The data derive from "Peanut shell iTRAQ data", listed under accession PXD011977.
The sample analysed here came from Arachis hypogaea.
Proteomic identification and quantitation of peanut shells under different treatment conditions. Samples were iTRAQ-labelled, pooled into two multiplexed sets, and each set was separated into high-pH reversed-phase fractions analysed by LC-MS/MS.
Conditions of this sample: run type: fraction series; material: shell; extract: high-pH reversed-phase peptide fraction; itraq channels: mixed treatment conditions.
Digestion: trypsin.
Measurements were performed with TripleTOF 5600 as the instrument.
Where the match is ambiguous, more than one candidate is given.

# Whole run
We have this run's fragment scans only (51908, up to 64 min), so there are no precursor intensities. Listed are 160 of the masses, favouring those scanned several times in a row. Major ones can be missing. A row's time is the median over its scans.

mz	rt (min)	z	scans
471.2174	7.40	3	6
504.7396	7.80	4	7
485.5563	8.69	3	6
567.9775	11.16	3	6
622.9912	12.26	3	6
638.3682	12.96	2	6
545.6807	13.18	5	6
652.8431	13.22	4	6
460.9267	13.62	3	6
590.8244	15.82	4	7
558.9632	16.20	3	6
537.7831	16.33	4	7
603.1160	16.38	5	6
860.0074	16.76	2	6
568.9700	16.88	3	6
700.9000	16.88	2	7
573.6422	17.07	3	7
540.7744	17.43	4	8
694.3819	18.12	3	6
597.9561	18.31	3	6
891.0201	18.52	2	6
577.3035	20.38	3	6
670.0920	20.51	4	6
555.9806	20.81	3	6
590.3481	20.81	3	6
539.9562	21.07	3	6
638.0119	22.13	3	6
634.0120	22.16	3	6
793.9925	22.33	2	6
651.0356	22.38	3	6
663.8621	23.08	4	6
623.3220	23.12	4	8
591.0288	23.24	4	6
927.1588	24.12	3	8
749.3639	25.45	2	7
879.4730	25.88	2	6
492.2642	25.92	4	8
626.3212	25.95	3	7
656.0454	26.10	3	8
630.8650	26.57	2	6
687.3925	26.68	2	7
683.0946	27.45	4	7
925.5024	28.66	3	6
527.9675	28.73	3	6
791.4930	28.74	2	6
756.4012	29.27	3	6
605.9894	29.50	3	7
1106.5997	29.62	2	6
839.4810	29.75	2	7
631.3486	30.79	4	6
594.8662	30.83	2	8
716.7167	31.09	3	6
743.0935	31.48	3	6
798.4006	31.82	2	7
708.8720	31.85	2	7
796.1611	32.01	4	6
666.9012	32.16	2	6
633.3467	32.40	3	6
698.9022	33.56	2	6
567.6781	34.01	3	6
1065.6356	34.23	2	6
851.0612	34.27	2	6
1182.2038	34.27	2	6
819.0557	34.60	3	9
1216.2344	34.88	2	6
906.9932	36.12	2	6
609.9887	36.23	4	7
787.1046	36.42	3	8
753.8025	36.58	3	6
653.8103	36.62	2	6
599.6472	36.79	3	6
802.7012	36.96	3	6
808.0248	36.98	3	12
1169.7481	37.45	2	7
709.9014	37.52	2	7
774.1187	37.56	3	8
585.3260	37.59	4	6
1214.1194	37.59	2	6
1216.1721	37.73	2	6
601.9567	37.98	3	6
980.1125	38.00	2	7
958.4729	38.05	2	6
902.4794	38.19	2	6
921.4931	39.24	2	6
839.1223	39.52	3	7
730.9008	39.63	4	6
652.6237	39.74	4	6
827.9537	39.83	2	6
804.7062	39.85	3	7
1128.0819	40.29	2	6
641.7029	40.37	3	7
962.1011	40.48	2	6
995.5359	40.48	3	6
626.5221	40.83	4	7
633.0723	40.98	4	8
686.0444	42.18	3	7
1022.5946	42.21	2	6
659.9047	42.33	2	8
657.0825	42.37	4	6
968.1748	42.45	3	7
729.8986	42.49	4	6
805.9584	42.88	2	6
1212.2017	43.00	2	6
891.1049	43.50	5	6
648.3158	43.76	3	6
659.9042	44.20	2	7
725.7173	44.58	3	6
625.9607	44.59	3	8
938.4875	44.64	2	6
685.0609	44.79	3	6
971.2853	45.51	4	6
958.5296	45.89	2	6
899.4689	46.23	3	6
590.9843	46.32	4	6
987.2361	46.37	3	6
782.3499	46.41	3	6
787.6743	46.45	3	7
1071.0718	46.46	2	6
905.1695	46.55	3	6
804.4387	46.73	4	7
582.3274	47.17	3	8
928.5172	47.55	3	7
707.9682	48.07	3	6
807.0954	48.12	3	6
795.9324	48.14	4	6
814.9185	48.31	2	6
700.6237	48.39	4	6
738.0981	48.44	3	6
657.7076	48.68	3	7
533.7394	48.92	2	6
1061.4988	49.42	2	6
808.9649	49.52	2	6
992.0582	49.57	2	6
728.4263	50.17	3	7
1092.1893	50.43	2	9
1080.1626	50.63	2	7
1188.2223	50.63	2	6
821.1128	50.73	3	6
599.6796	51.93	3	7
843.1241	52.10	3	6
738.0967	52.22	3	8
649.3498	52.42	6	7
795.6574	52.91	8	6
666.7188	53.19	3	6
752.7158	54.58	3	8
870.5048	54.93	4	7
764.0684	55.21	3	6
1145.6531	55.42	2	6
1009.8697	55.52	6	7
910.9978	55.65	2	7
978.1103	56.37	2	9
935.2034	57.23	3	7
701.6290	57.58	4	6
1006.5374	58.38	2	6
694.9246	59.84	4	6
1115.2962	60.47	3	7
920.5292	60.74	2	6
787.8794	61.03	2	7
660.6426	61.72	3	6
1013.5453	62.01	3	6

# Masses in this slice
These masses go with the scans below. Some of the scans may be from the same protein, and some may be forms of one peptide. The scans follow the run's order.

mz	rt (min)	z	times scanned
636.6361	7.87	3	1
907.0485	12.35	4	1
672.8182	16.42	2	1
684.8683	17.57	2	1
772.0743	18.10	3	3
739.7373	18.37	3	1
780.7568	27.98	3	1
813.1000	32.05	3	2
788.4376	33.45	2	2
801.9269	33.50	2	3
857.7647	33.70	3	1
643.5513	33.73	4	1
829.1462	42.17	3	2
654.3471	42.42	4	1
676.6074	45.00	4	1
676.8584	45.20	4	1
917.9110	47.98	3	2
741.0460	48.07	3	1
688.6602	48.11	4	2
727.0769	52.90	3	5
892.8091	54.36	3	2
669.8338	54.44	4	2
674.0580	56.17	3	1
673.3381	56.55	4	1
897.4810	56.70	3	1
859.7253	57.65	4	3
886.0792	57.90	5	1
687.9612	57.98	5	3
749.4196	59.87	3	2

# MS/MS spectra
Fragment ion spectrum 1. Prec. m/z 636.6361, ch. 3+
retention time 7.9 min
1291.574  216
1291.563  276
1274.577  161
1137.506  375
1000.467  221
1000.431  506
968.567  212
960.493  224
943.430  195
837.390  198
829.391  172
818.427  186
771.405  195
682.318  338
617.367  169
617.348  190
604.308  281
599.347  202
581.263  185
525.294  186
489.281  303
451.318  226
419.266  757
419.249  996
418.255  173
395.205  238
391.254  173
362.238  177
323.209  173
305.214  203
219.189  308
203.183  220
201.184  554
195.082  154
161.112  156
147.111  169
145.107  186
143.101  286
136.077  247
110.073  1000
Peak labels: 110.073 is Imm-H | 136.077 is Imm-Y | 305.214 is tag ion | 391.254 is a1 | 395.205 is y3 | 419.249 is b1 | 581.263 is y5 | 599.347 is b3-H2O | 617.348 is b3 | 682.318 is y6 | 829.391 is y7 | 943.430 is y8 | 1000.431 is y9 | 1137.506 is y10 | 1274.577 is y12-NH3 | 1291.574 is y12
Suggested sequence: (+304.21)-NPTPGHGNFTGEGRY - confident, 99%

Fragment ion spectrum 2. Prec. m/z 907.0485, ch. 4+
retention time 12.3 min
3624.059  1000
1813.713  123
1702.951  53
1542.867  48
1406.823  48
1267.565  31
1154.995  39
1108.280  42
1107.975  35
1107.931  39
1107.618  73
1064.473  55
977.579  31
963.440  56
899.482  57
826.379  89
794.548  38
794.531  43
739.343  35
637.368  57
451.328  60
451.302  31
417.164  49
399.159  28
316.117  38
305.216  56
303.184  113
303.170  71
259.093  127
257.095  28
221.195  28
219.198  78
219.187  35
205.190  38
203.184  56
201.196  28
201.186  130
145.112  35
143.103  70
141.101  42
Peak labels: 794.531 is b2 | 899.482 is y5 | 977.579 is b10^2 | 1406.823 is b8 | 1542.867 is y9
Suggested sequence: (+304.21)-GK(+304.21)PSTLVDK(+304.21)DEGPGK(+304.21)FDADK(+304.21) - fairly confident, 90%

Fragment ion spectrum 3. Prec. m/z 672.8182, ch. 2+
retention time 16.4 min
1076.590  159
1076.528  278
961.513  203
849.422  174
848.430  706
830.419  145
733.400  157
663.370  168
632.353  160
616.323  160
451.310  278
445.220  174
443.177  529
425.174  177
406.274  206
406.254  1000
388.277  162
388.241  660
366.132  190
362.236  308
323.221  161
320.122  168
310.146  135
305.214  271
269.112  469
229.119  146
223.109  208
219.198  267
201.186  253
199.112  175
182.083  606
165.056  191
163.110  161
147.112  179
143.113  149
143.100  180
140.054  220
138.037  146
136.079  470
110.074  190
Peak labels: 182.083 is y1 | 269.112 is y2 | 305.214 is tag ion | 366.132 is y3-H2O | 406.254 is b1 | 443.177 is internal-PETD | 632.353 is b3 | 733.400 is b4 | 830.419 is b5-H2O | 848.430 is b5 | 961.513 is b6 | 1076.528 is b7
Suggested sequence: (+304.21)-TPETDIDSY - confident, 99%

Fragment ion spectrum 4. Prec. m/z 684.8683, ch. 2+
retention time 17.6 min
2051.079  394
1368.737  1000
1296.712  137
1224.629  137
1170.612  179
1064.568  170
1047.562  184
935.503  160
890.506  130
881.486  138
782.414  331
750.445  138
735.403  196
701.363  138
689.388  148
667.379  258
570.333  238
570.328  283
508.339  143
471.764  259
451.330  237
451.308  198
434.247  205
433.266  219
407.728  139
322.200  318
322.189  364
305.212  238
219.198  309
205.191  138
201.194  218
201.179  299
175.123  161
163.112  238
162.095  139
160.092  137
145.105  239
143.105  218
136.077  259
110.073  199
Peak labels: 305.212 is tag ion | 322.189 is y2 | 434.247 is b1 | 935.503 is y8 | 1047.562 is b7 | 1368.737 is precursor
Suggested sequence: (+304.21)-EVLSQADFR - fairly confident, 90%

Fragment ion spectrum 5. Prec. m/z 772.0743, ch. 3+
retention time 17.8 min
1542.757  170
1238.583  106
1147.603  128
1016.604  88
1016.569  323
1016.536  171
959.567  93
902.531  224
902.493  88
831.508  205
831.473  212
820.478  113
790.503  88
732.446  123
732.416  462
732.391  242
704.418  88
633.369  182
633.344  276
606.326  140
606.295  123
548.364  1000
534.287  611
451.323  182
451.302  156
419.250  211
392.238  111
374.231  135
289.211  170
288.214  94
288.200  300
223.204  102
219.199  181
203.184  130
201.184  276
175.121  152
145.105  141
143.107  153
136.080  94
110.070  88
Peak labels: 419.250 is b1 | 451.323 is y1 | 534.287 is b2 | 548.364 is y2 | 633.344 is b3 | 704.418 is a4 | 732.416 is b4 | 820.478 is y5 | 831.473 is b5 | 902.531 is b6 | 1016.569 is b8 | 1147.603 is b9
Suggested sequence: (+304.21)-NDVVVAGGMESMSNAPK(+304.21) - confident, 99%

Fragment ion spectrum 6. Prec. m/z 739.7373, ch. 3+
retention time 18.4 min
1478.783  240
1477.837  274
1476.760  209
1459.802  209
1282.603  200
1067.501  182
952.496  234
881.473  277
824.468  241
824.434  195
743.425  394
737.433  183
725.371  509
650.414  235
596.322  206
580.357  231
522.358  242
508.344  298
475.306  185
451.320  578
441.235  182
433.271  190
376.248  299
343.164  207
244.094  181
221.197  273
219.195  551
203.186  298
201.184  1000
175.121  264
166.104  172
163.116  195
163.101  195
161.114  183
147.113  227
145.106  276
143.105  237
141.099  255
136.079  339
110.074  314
Peak labels: 376.248 is b1 | 433.271 is b2 | 451.320 is y1 | 522.358 is y2 | 650.414 is y4 | 725.371 is b4 | 737.433 is y5 | 824.434 is b5 | 881.473 is b6 | 952.496 is b7 | 1282.603 is b11
Suggested sequence: (+304.21)-AGYEVGADASGVVSGAAK(+304.21) - confident, 99%

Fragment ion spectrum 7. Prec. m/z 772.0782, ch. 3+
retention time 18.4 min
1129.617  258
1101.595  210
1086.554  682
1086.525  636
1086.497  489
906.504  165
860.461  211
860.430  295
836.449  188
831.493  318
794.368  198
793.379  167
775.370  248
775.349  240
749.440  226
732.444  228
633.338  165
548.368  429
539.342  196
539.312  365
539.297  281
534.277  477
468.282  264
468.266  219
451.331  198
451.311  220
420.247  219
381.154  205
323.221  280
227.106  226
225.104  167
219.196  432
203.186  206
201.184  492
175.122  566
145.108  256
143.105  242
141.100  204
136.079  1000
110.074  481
The same precursor as scan 5. Recurring here: scan 5's b2, y1 and y2.
Peak labels: 451.311 is y1 | 534.277 is b2 | 548.368 is y2 | 831.493 is b5 | 1129.617 is b9-H2O
Suggested sequence: (+304.21)-NDVVVAGGMESMSNAPK(+304.21) - fairly confident, 90%

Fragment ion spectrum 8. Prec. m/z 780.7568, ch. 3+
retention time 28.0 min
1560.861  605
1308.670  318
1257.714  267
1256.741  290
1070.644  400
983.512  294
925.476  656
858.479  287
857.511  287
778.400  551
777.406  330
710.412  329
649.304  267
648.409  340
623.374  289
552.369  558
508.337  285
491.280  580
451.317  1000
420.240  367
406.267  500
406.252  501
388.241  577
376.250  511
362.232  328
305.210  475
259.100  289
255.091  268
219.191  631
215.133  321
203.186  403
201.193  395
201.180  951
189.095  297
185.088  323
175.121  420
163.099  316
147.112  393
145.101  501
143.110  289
Peak labels: 406.267 is b1 | 451.317 is y1 | 552.369 is y2 | 778.400 is b5 | 857.511 is y5 | 925.476 is b6 | 1308.670 is b10
Suggested sequence: (+304.21)-TPM(+15.99)GAFVGNLSSFSATK(+304.21) isolated at M+1 - tentative, 50%; alternatively (+304.21)-TPM(+15.99)GAFVGN(+0.98)LSSFSATK(+304.21) - doubtful, 30%

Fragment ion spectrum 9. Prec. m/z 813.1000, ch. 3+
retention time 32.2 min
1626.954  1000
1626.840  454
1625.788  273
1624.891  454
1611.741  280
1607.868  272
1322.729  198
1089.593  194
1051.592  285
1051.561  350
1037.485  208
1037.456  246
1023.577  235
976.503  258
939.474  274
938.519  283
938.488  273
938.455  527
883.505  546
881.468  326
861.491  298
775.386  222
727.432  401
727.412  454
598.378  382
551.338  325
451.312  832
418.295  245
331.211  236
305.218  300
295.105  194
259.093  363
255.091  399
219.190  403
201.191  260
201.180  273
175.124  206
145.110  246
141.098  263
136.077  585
Peak labels: 451.312 is y1 | 551.338 is b2 | 598.378 is y2 | 727.432 is y3 | 881.468 is b5 | 883.505 is y5 | 938.488 is b6 | 1051.561 is b7 | 1611.741 is b12
Suggested sequence: (+304.21)-FVNSEGIMDEQGVEFK(+304.21) - confident, 99%

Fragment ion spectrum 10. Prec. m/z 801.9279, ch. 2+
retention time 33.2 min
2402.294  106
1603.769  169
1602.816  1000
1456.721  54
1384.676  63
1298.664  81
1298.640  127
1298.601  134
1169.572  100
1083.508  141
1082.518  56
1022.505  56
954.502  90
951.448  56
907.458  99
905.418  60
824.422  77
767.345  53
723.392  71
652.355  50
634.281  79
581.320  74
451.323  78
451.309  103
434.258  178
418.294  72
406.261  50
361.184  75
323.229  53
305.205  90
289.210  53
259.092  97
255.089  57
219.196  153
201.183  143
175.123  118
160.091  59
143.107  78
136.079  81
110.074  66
Peak labels: 406.261 is a1 | 581.320 is b2 | 652.355 is b3 | 723.392 is b4 | 767.345 is y7 | 1022.505 is y10 | 1169.572 is y11 | 1602.816 is precursor
Suggested sequence: (+304.21)-EFAAIMATGTMR - fairly confident, 90%

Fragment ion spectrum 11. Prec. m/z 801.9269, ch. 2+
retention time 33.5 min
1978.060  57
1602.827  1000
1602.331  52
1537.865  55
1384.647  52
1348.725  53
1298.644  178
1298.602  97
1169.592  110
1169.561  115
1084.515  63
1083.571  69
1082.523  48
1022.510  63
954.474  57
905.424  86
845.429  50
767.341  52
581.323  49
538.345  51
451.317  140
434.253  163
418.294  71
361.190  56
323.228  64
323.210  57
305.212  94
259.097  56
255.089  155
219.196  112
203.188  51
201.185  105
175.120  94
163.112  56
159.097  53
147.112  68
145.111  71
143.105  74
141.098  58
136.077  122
Same precursor as scan 10 and at about the same time. Recurring here: scan 10's b2, y7, y10 and y11.
Peak labels: 175.120 is y1 | 305.212 is tag ion | 434.253 is b1 | 581.323 is b2 | 767.341 is y7 | 1022.510 is y10 | 1169.592 is y11 | 1602.827 is precursor
Suggested sequence: (+304.21)-EFAAIMATGTMR - fairly confident, 85%

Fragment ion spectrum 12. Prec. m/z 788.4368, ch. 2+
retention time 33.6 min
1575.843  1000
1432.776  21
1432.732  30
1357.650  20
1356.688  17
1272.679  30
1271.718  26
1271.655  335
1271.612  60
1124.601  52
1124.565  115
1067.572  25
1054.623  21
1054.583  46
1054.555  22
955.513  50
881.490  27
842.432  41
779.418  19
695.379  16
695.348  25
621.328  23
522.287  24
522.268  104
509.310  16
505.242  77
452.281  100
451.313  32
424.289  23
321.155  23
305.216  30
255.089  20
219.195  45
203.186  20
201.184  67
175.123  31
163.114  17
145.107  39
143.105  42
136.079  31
Peak labels: 321.155 is y2-NH3 | 424.289 is a1 | 452.281 is b1 | 505.242 is y4-NH3 | 509.310 is b2 | 522.268 is y4 | 621.328 is y5 | 695.379 is b4 | 779.418 is precursor-H2O^2 | 842.432 is b5 | 881.490 is y7 | 955.513 is b6 | 1054.583 is b7 | 1067.572 is y9 | 1124.565 is y10 | 1575.843 is precursor
Suggested sequence: (+304.21)-FGGEFLVPSYR - confident, 99%

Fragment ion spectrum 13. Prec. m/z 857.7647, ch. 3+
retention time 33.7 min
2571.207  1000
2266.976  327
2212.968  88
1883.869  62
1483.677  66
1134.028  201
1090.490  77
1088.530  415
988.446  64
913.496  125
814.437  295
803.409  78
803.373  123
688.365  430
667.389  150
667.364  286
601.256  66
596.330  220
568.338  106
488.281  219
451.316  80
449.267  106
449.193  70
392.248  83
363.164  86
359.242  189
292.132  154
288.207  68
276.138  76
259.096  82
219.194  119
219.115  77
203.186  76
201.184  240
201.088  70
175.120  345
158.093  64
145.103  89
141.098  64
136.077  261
Peak labels: 136.077 is Imm-Y | 158.093 is y1-NH3 | 175.120 is y1 | 201.088 is internal-AE | 288.207 is y2 | 359.242 is y3 | 392.248 is b1 | 449.267 is b2 | 488.281 is y4 | 568.338 is a3 | 596.330 is b3 | 667.364 is b4 | 688.365 is y6 | 814.437 is b5 | 913.496 is b6 | 988.446 is y16^2 | 1088.530 is y9 | 1090.490 is y18^2 | 1134.028 is b17-NH3^2 | 1483.677 is b10 | 1883.869 is b13 | 2212.968 is b16 | 2266.976 is b17-NH3 | 2571.207 is precursor
Suggested sequence: (+304.21)-SGFAFVYYEDERDAEEAIR - confident, 99%

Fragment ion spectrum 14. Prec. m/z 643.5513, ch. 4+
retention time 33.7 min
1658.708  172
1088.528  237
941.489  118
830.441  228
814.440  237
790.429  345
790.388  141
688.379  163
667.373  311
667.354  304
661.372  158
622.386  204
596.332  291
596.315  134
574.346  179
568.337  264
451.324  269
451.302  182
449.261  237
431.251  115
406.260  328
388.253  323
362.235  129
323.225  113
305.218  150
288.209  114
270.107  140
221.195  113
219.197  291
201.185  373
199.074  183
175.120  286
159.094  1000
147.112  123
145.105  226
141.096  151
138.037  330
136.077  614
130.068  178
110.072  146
The same neutral mass as scan 13, at another charge and at about the same time. Recurring here: that scan's b2, b3, b4, b5, y1 and y9.
Peak labels: 136.077 is Imm-Y | 175.120 is y1 | 431.251 is b2-H2O | 449.261 is b2 | 568.337 is a3 | 596.332 is b3 | 667.373 is b4 | 814.440 is b5 | 941.489 is y8-H2O | 1088.528 is y9 | 1658.708 is y13
Suggested sequence: (+304.21)-SGFAFVYYEDERDAEEAIR - fairly confident, 90%

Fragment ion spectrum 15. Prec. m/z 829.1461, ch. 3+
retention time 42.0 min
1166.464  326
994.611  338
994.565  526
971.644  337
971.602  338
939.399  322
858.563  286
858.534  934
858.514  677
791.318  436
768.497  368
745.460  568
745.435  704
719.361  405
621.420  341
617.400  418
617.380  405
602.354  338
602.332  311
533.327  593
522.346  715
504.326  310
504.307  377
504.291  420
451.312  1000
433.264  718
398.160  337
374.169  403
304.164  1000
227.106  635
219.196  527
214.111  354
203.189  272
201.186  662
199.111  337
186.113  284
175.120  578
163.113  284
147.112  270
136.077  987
Peak labels: 136.077 is Imm-Y | 374.169 is internal-PEF | 433.264 is b1 | 451.312 is y1 | 504.307 is b2 | 522.346 is y2 | 617.400 is b3 | 621.420 is y3 | 745.460 is b4 | 768.497 is y4 | 858.534 is b5 | 971.602 is b6
Suggested sequence: (+304.21)-QALQLLQDNYPEFVAK(+304.21) - confident, 99%

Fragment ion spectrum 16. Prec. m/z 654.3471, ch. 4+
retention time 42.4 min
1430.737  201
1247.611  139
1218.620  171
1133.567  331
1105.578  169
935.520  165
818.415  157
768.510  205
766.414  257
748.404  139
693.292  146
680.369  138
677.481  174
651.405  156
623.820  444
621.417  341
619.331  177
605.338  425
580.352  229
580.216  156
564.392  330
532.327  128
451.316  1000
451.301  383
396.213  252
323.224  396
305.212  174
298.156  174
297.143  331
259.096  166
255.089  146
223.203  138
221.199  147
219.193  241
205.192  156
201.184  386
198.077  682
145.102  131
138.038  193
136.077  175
Peak labels: 136.077 is Imm-Y | 305.212 is tag ion | 451.316 is y1 | 564.392 is y2 | 605.338 is b2 | 621.417 is y3 | 623.820 is b8^2 | 680.369 is b9^2 | 1133.567 is b7 | 1430.737 is b10
Suggested sequence: (+304.21)-YHPESSQLLAMGEVFGIK(+304.21) - fairly confident, 90%

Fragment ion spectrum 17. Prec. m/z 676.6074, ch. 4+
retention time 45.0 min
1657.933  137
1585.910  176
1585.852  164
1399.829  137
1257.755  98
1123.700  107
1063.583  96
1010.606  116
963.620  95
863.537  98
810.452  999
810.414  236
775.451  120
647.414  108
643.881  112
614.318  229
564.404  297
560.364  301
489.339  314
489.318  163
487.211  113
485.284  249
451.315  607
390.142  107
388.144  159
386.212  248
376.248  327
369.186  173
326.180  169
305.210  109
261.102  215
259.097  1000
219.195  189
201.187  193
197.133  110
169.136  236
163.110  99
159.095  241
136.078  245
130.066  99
Peak labels: 305.210 is tag ion | 369.186 is y4-NH3 | 376.248 is b1 | 386.212 is y4 | 485.284 is y5 | 489.339 is b2 | 560.364 is b3 | 614.318 is y6 | 647.414 is b4 | 775.451 is b5 | 810.452 is y8 | 1585.852 is y14
Suggested sequence: (+304.21)-AIASQQSGAFTWEIVPVEVPGGR - fairly confident, 90%

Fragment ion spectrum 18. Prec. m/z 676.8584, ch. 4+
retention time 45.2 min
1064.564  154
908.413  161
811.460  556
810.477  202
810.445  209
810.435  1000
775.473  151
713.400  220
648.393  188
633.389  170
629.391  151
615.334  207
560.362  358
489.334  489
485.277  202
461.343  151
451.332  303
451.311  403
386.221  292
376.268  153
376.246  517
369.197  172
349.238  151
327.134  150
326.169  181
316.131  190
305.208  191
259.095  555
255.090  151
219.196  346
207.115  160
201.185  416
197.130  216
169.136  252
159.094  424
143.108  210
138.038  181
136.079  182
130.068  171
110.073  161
Peak labels: 159.094 is Imm-W | 326.169 is internal-PVE | 376.246 is b1 | 386.221 is y4 | 461.343 is a2 | 485.277 is y5 | 489.334 is b2 | 560.362 is b3 | 629.391 is b4-H2O | 713.400 is y7 | 775.473 is b5 | 810.445 is y8
Suggested sequence: (+304.21)-AIASQQSGAFTWEIVPVEVPGGR isolated at M+1 - leaning, 65%; alternatively (+304.21)-AIASQQ(+0.98)SGAFTWEIVPVEVPGGR - doubtful, 15%

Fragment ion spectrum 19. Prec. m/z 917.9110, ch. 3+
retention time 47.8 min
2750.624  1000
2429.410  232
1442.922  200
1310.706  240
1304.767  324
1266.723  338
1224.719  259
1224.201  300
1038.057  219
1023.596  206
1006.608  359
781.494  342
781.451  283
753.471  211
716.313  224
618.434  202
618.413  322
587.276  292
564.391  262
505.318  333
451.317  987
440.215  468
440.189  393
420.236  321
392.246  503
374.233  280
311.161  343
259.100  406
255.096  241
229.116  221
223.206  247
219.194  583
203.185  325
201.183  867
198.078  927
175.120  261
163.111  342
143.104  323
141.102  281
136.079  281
Peak labels: 392.246 is b1 | 451.317 is y1 | 564.391 is y2 | 618.413 is b3 | 1023.596 is b6 | 1310.706 is b9
Suggested sequence: (+304.21)-SLLYIETADRPGLLVEIIK(+304.21) - fairly confident, 90%

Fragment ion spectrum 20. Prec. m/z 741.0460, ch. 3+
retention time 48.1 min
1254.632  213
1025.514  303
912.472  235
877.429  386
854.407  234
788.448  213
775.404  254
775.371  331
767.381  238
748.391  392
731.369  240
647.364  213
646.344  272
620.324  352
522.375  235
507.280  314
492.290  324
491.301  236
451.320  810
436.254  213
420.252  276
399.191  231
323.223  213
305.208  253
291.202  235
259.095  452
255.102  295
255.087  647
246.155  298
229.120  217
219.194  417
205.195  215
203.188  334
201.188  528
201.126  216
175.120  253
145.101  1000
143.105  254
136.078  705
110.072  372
Peak labels: 110.072 is Imm-H | 175.120 is y1 | 246.155 is y2 | 436.254 is b1 | 507.280 is b2 | 620.324 is b3-H2O | 646.344 is y6 | 767.381 is b4 | 775.404 is y7 | 854.407 is b5 | 1254.632 is y12
Suggested sequence: (+304.21)-MAMESLASALHEVTAEAR - confident, 99%

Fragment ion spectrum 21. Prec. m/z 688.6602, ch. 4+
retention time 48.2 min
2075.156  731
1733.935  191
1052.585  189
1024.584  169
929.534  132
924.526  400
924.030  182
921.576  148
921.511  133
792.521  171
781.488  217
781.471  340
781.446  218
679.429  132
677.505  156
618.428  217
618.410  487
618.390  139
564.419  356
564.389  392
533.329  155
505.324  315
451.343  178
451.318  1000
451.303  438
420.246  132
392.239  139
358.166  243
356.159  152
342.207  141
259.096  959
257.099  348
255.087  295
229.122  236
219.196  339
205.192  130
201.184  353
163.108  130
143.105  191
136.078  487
Same neutral mass as scan 19, at another charge and at about the same time. Recurring here: that scan's b1, b3, y1 and y2.
Peak labels: 136.078 is Imm-Y | 392.239 is b1 | 451.318 is y1 | 505.324 is b2 | 564.389 is y2 | 618.410 is b3 | 781.471 is b4 | 924.030 is b14^2 | 924.526 is b14^2+i | 929.534 is y14^2 | 1733.935 is b13 | 2075.156 is b16
Suggested sequence: (+304.21)-SLLYIETADRPGLLVEIIK(+304.21) - fairly confident, 90%

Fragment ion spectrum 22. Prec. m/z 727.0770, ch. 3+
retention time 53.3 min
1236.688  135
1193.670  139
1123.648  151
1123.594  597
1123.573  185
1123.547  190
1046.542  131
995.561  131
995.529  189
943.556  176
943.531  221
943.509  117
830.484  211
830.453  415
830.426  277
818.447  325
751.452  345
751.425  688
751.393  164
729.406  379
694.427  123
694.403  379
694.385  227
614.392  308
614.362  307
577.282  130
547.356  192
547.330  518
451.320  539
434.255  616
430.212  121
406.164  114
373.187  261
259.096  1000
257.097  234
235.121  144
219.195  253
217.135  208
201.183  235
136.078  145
Peak labels: 136.078 is Imm-Y | 373.187 is internal-PFQ | 434.255 is b1 | 451.320 is y1 | 547.330 is b2 | 614.392 is y2 | 694.403 is b3 | 729.406 is y3 | 751.425 is b4 | 830.453 is y4 | 830.484 is b5-H2O | 943.531 is y5 | 995.561 is b6 | 1123.594 is b7 | 1236.688 is b8
Suggested sequence: (+304.21)-EIFGPFQIITDYK(+304.21) - confident, 99%

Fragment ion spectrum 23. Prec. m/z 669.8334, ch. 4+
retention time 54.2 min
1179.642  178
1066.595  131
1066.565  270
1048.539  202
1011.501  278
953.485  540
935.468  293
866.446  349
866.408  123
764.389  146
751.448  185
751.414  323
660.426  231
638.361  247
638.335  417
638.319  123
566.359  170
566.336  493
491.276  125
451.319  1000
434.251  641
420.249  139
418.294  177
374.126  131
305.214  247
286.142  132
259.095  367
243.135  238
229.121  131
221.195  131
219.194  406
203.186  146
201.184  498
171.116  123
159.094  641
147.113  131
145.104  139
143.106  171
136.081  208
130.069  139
Peak labels: 159.094 is Imm-W | 434.251 is b1 | 451.319 is y1 | 566.336 is y2 | 638.335 is b3 | 751.414 is b4 | 866.446 is b5 | 935.468 is b6-H2O | 953.485 is b6 | 1011.501 is y6 | 1048.539 is y16^2 | 1066.565 is b7 | 1179.642 is b8
Suggested sequence: (+304.21)-EFGIDSLIEEDLGSDWDK(+304.21) - confident, 99%

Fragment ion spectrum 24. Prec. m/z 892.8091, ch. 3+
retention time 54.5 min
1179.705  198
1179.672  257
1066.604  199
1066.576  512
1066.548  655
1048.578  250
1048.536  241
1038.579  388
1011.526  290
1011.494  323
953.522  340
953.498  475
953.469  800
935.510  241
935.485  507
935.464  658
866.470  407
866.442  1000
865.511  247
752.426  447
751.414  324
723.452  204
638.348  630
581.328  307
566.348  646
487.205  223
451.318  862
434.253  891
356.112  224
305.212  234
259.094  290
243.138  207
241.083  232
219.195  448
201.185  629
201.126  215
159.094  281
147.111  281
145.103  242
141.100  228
The same neutral mass as scan 23, at another charge and at about the same time. The peaks in common include that scan's b3, b5, b6, b7, y1, y2, y6 and y16^2.
Peak labels: 159.094 is Imm-W | 201.126 is internal-SL | 241.083 is internal-EE-H2O | 259.094 is internal-EE | 305.212 is tag ion | 434.253 is b1 | 451.318 is y1 | 487.205 is internal-IEED | 566.348 is y2 | 581.328 is b2 | 638.348 is b3 | 752.426 is y3 | 866.442 is b5 | 935.485 is b6-H2O | 953.498 is b6 | 1011.494 is y6 | 1038.579 is a7 | 1048.536 is y16^2 | 1048.578 is b7-H2O | 1066.576 is b7 | 1179.672 is b8
Suggested sequence: (+304.21)-EFGIDSLIEEDLGSDWDK(+304.21) - confident, 99%

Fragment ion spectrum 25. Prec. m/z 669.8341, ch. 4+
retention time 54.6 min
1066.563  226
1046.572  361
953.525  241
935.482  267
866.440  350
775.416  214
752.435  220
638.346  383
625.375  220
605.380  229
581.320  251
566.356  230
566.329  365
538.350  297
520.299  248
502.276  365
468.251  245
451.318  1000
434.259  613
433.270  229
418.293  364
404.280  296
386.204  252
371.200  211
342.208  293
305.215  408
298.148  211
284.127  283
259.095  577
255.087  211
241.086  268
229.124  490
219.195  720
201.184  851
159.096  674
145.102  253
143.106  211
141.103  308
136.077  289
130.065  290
Same precursor as scan 23 and at about the same time. The peaks in common include scan 23's b1, b3, b5, b7 and y1.
Peak labels: 305.215 is tag ion | 434.259 is b1 | 451.318 is y1 | 566.356 is y2 | 581.320 is b2 | 638.346 is b3 | 752.435 is y3 | 866.440 is b5 | 935.482 is b6-H2O | 1066.563 is b7
Suggested sequence: (+304.21)-EFGIDSLIEEDLGSDWDK(+304.21) - fairly confident, 90%

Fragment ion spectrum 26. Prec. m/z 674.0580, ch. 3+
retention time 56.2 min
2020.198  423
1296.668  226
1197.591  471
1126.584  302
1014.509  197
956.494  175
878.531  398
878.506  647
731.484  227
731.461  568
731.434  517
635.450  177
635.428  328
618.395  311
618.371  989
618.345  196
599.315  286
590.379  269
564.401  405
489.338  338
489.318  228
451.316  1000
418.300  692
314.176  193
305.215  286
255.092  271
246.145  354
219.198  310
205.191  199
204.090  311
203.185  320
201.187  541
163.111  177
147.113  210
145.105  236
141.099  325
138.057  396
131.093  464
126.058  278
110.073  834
Peak labels: 110.073 is Imm-H | 305.215 is tag ion | 418.300 is b1 | 451.316 is y1 | 489.338 is b2 | 564.401 is y2 | 590.379 is a3 | 618.371 is b3 | 635.450 is y3 | 731.461 is b4 | 878.531 is b5 | 2020.198 is precursor
Suggested sequence: (+304.21)-LAEIFVAAEHALK(+304.21) - confident, 99%

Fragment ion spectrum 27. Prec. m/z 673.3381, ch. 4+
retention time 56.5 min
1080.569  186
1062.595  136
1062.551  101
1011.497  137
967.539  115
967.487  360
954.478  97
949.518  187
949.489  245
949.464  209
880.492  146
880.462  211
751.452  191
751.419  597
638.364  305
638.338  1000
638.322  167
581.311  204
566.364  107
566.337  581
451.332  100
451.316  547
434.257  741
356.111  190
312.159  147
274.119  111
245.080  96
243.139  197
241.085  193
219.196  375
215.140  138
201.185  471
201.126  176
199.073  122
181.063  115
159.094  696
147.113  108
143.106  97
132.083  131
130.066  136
Peak labels: 159.094 is Imm-W | 434.257 is b1 | 451.316 is y1 | 566.337 is y2 | 581.311 is b2 | 638.338 is b3 | 751.419 is b4 | 880.462 is b5 | 949.489 is b6-H2O | 954.478 is y5 | 967.487 is b6 | 1011.497 is y6 | 1062.551 is b7-H2O | 1080.569 is b7
Suggested sequence: (+304.21)-EFGIESLIEEDLGSDWDK(+304.21) - confident, 99%

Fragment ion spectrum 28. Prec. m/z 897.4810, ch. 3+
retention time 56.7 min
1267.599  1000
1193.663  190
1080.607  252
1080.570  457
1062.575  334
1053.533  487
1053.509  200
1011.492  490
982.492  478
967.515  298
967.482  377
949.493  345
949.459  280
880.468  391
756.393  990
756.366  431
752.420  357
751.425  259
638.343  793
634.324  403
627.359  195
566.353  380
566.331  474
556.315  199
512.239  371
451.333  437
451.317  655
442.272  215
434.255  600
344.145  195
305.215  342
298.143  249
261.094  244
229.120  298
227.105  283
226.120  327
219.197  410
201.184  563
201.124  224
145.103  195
The same neutral mass as scan 27, in a different charge state and at about the same time. The peaks in common include scan 27's b1, b3, b4, b5, b7, y1 and y6.
Peak labels: 434.255 is b1 | 451.317 is y1 | 566.353 is y2 | 638.343 is b3 | 751.425 is b4 | 752.420 is y3 | 880.468 is b5 | 949.493 is b6-H2O | 967.515 is b6 | 1011.492 is y6 | 1062.575 is b7-H2O | 1080.570 is b7 | 1193.663 is b8
Suggested sequence: (+304.21)-EFGIESLIEEDLGSDWDK(+304.21) - confident, 99%

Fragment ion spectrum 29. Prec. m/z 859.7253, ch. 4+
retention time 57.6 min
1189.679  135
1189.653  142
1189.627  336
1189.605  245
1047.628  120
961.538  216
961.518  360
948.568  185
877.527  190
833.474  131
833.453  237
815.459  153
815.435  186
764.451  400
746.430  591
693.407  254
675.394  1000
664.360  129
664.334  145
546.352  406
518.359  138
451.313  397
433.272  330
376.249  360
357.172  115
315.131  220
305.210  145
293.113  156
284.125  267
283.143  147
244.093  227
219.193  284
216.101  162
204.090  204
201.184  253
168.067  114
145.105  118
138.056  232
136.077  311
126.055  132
Peak labels: 136.077 is Imm-Y | 244.093 is internal-NE | 293.113 is internal-YE | 305.210 is tag ion | 357.172 is internal-QID | 376.249 is b1 | 433.272 is b2 | 451.313 is y1 | 518.359 is a3 | 546.352 is b3 | 675.394 is b4 | 693.407 is y3 | 746.430 is b5 | 764.451 is y4 | 815.459 is b6-H2O | 833.474 is b6 | 877.527 is y5 | 948.568 is y6 | 961.518 is b7 | 1047.628 is y7 | 1189.627 is b9
Suggested sequence: (+304.21)-AGLEASQIDFYEINEAFSVVALANQK(+304.21) - confident, 99%

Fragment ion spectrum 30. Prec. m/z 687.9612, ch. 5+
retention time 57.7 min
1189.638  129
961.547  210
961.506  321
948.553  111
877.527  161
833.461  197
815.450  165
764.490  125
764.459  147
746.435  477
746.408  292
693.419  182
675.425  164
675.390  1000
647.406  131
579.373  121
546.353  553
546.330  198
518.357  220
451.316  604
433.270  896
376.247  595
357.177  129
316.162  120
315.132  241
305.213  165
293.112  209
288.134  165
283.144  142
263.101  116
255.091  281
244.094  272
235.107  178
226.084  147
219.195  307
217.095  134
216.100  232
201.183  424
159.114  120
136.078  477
Same neutral mass as scan 29, at another charge and at about the same time. The peaks in common include scan 29's b4, b5, b6, b9, y1, y3, y4 and y5.
Peak labels: 136.078 is Imm-Y | 217.095 is internal-FS-H2O | 235.107 is internal-FS | 244.094 is internal-NE | 263.101 is internal-DF | 293.112 is internal-YE | 305.213 is tag ion | 357.177 is internal-QID | 376.247 is b1 | 433.270 is b2 | 451.316 is y1 | 518.357 is a3 | 546.353 is b3 | 579.373 is y2 | 675.390 is b4 | 693.419 is y3 | 746.435 is b5 | 764.459 is y4 | 815.450 is b6-H2O | 833.461 is b6 | 877.527 is y5 | 1189.638 is b9
Suggested sequence: (+304.21)-AGLEASQIDFYEINEAFSVVALANQK(+304.21) - fairly confident, 90%

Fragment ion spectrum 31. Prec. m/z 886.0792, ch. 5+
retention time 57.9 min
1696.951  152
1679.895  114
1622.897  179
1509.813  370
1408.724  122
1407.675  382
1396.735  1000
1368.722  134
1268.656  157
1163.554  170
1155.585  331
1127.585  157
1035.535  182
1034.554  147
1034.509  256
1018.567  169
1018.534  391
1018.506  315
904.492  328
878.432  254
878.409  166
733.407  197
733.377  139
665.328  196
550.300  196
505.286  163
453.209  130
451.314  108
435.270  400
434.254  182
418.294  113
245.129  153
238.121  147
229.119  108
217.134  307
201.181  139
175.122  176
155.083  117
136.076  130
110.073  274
Peak labels: 110.073 is Imm-H | 175.122 is y1 | 217.134 is internal-PF-CO | 229.119 is internal-LD | 245.129 is internal-PF | 434.254 is b1 | 435.270 is y3 | 505.286 is b2 | 550.300 is y4 | 665.328 is y5 | 733.407 is b4 | 878.432 is y7 | 904.492 is b14^2 | 1018.506 is y18^2 | 1018.534 is b7 | 1034.509 is y9 | 1155.585 is b8 | 1163.554 is y10 | 1268.656 is b9 | 1396.735 is b10 | 1407.675 is y12 | 1509.813 is b11 | 1622.897 is b12 | 1679.895 is b13
Suggested sequence: (+304.21)-EALDGLDHLQILGQPGTTGGLIDVTAEPFEGVNVDDLFR - confident, 99%

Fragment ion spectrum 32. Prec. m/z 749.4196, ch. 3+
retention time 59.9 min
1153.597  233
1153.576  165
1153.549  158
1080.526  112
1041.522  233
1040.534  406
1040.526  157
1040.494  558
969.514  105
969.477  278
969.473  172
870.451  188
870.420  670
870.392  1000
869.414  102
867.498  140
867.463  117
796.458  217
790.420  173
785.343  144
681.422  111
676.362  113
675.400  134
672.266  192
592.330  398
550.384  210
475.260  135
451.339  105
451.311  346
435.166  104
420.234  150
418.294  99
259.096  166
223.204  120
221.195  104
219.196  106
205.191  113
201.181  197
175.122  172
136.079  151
Peak labels: 420.234 is b1 | 451.311 is y1 | 550.384 is y2 | 592.330 is b3 | 681.422 is y3 | 796.458 is y4 | 867.498 is y5 | 870.420 is b5 | 969.477 is b6 | 1040.526 is b7 | 1153.597 is b8
Suggested sequence: (+304.21)-DTAYDVALLIADMVK(+304.21) - confident, 99%

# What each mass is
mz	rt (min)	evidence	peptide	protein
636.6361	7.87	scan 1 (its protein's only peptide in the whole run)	(+304.21)-NPTPGHGNFTGEGRY	MORF/ORRM1/DAG-like MORF domain-containing protein (A0A445DK94) (rests on one peptide)
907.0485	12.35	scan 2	(+304.21)-GK(+304.21)PSTLVDK(+304.21)DEGPGK(+304.21)FDADK(+304.21)	ACAT
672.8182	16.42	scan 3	(+304.21)-TPETDIDSY	ACT domain-containing protein ACR (A0A6B9VCD4)
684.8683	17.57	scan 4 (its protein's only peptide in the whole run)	(+304.21)-EVLSQADFR	Small ribosomal subunit protein bS18c (A0A444ZBZ3) (rests on one peptide)
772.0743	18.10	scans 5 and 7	(+304.21)-NDVVVAGGMESMSNAPK(+304.21)	ACAT
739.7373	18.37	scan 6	(+304.21)-AGYEVGADASGVVSGAAK(+304.21)	Uncharacterized protein (A0A6B9VBK0)
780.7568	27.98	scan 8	(+304.21)-TPM(+15.99)GAFVGNLSSFSATK(+304.21) isolated at M+1 (uncertain)	ACAT, if the peptide is right
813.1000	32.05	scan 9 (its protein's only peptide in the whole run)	(+304.21)-FVNSEGIMDEQGVEFK(+304.21)	Cytochrome P450 98A2 (A0A444YQB3) (rests on one peptide)
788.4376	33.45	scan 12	(+304.21)-FGGEFLVPSYR	33 kDa subunit of oxygen evolving system of photosystem II (A0A445C3D7)
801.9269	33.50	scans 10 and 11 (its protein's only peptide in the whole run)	(+304.21)-EFAAIMATGTMR	PPPDE domain-containing protein (A0A445BRY7) (rests on one peptide)
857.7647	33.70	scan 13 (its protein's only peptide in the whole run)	(+304.21)-SGFAFVYYEDERDAEEAIR	RRM domain-containing protein (A0A445C1T5) (rests on one peptide)
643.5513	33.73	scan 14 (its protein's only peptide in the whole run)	(+304.21)-SGFAFVYYEDERDAEEAIR	RRM domain-containing protein (A0A445C1T5) (rests on one peptide)
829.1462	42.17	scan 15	(+304.21)-QALQLLQDNYPEFVAK(+304.21)	Patellin-3 (A0A445E1H1)
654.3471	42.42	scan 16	(+304.21)-YHPESSQLLAMGEVFGIK(+304.21)	ACT domain-containing protein ACR (A0A6B9VCD4)
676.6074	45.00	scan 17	(+304.21)-AIASQQSGAFTWEIVPVEVPGGR	ACAT
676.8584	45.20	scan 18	(+304.21)-AIASQQSGAFTWEIVPVEVPGGR isolated at M+1 (uncertain)	ACAT
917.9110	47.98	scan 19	(+304.21)-SLLYIETADRPGLLVEIIK(+304.21)	ACT domain-containing protein ACR (A0A6B9VCD4)
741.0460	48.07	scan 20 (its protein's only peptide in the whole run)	(+304.21)-MAMESLASALHEVTAEAR	WEB family protein (A0A445D6Z3) (rests on one peptide)
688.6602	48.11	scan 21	(+304.21)-SLLYIETADRPGLLVEIIK(+304.21)	ACT domain-containing protein ACR (A0A6B9VCD4)
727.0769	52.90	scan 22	(+304.21)-EIFGPFQIITDYK(+304.21)	Aldehyde dehydrogenase domain-containing protein (A0A445B037)
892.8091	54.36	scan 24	(+304.21)-EFGIDSLIEEDLGSDWDK(+304.21)	Patellin-3 (A0A445E1H1)
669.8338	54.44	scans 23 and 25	(+304.21)-EFGIDSLIEEDLGSDWDK(+304.21)	Patellin-3 (A0A445E1H1)
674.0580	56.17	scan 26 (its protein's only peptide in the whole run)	(+304.21)-LAEIFVAAEHALK(+304.21)	Purple acid phosphatase (A0A445BYH7) (rests on one peptide)
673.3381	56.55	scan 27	(+304.21)-EFGIESLIEEDLGSDWDK(+304.21)	a variant or close relative of Patellin-3 (A0A445E1H1)
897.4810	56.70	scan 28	(+304.21)-EFGIESLIEEDLGSDWDK(+304.21)	a variant or close relative of Patellin-3 (A0A445E1H1)
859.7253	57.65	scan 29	(+304.21)-AGLEASQIDFYEINEAFSVVALANQK(+304.21)	ACAT
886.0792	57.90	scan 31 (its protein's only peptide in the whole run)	(+304.21)-EALDGLDHLQILGQPGTTGGLIDVTAEPFEGVNVDDLFR	HECT-type E3 ubiquitin transferase (A0A444ZT46) (rests on one peptide)
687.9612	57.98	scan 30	(+304.21)-AGLEASQIDFYEINEAFSVVALANQK(+304.21)	ACAT
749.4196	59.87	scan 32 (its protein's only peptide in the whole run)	(+304.21)-DTAYDVALLIADMVK(+304.21)	tRNA pseudouridine(55) synthase (A0A444ZMZ9) (rests on one peptide)

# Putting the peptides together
- Scans 2, 5, 7, 17, 18, 29 and 30: 4 peptides of Acetoacetyl-coenzyme A thiolase (ACAT, A0A0R4UZT6). These scans cover residues 117-133, 196-238 and 315-340 of its 404 residues. Scan 8 may belong here too.
- Scans 3, 16, 19 and 21: 3 peptides of ACT domain-containing protein ACR (DS421_19g671000, A0A6B9VCD4). These scans cover residues 219-236, 260-278 and 330-338 of its 338 residues.
- Scans 15, 23, 24, 25, 27 and 28: 3 peptides of Patellin-3 (Ahy_A03g015856, A0A445E1H1) or of its close relatives.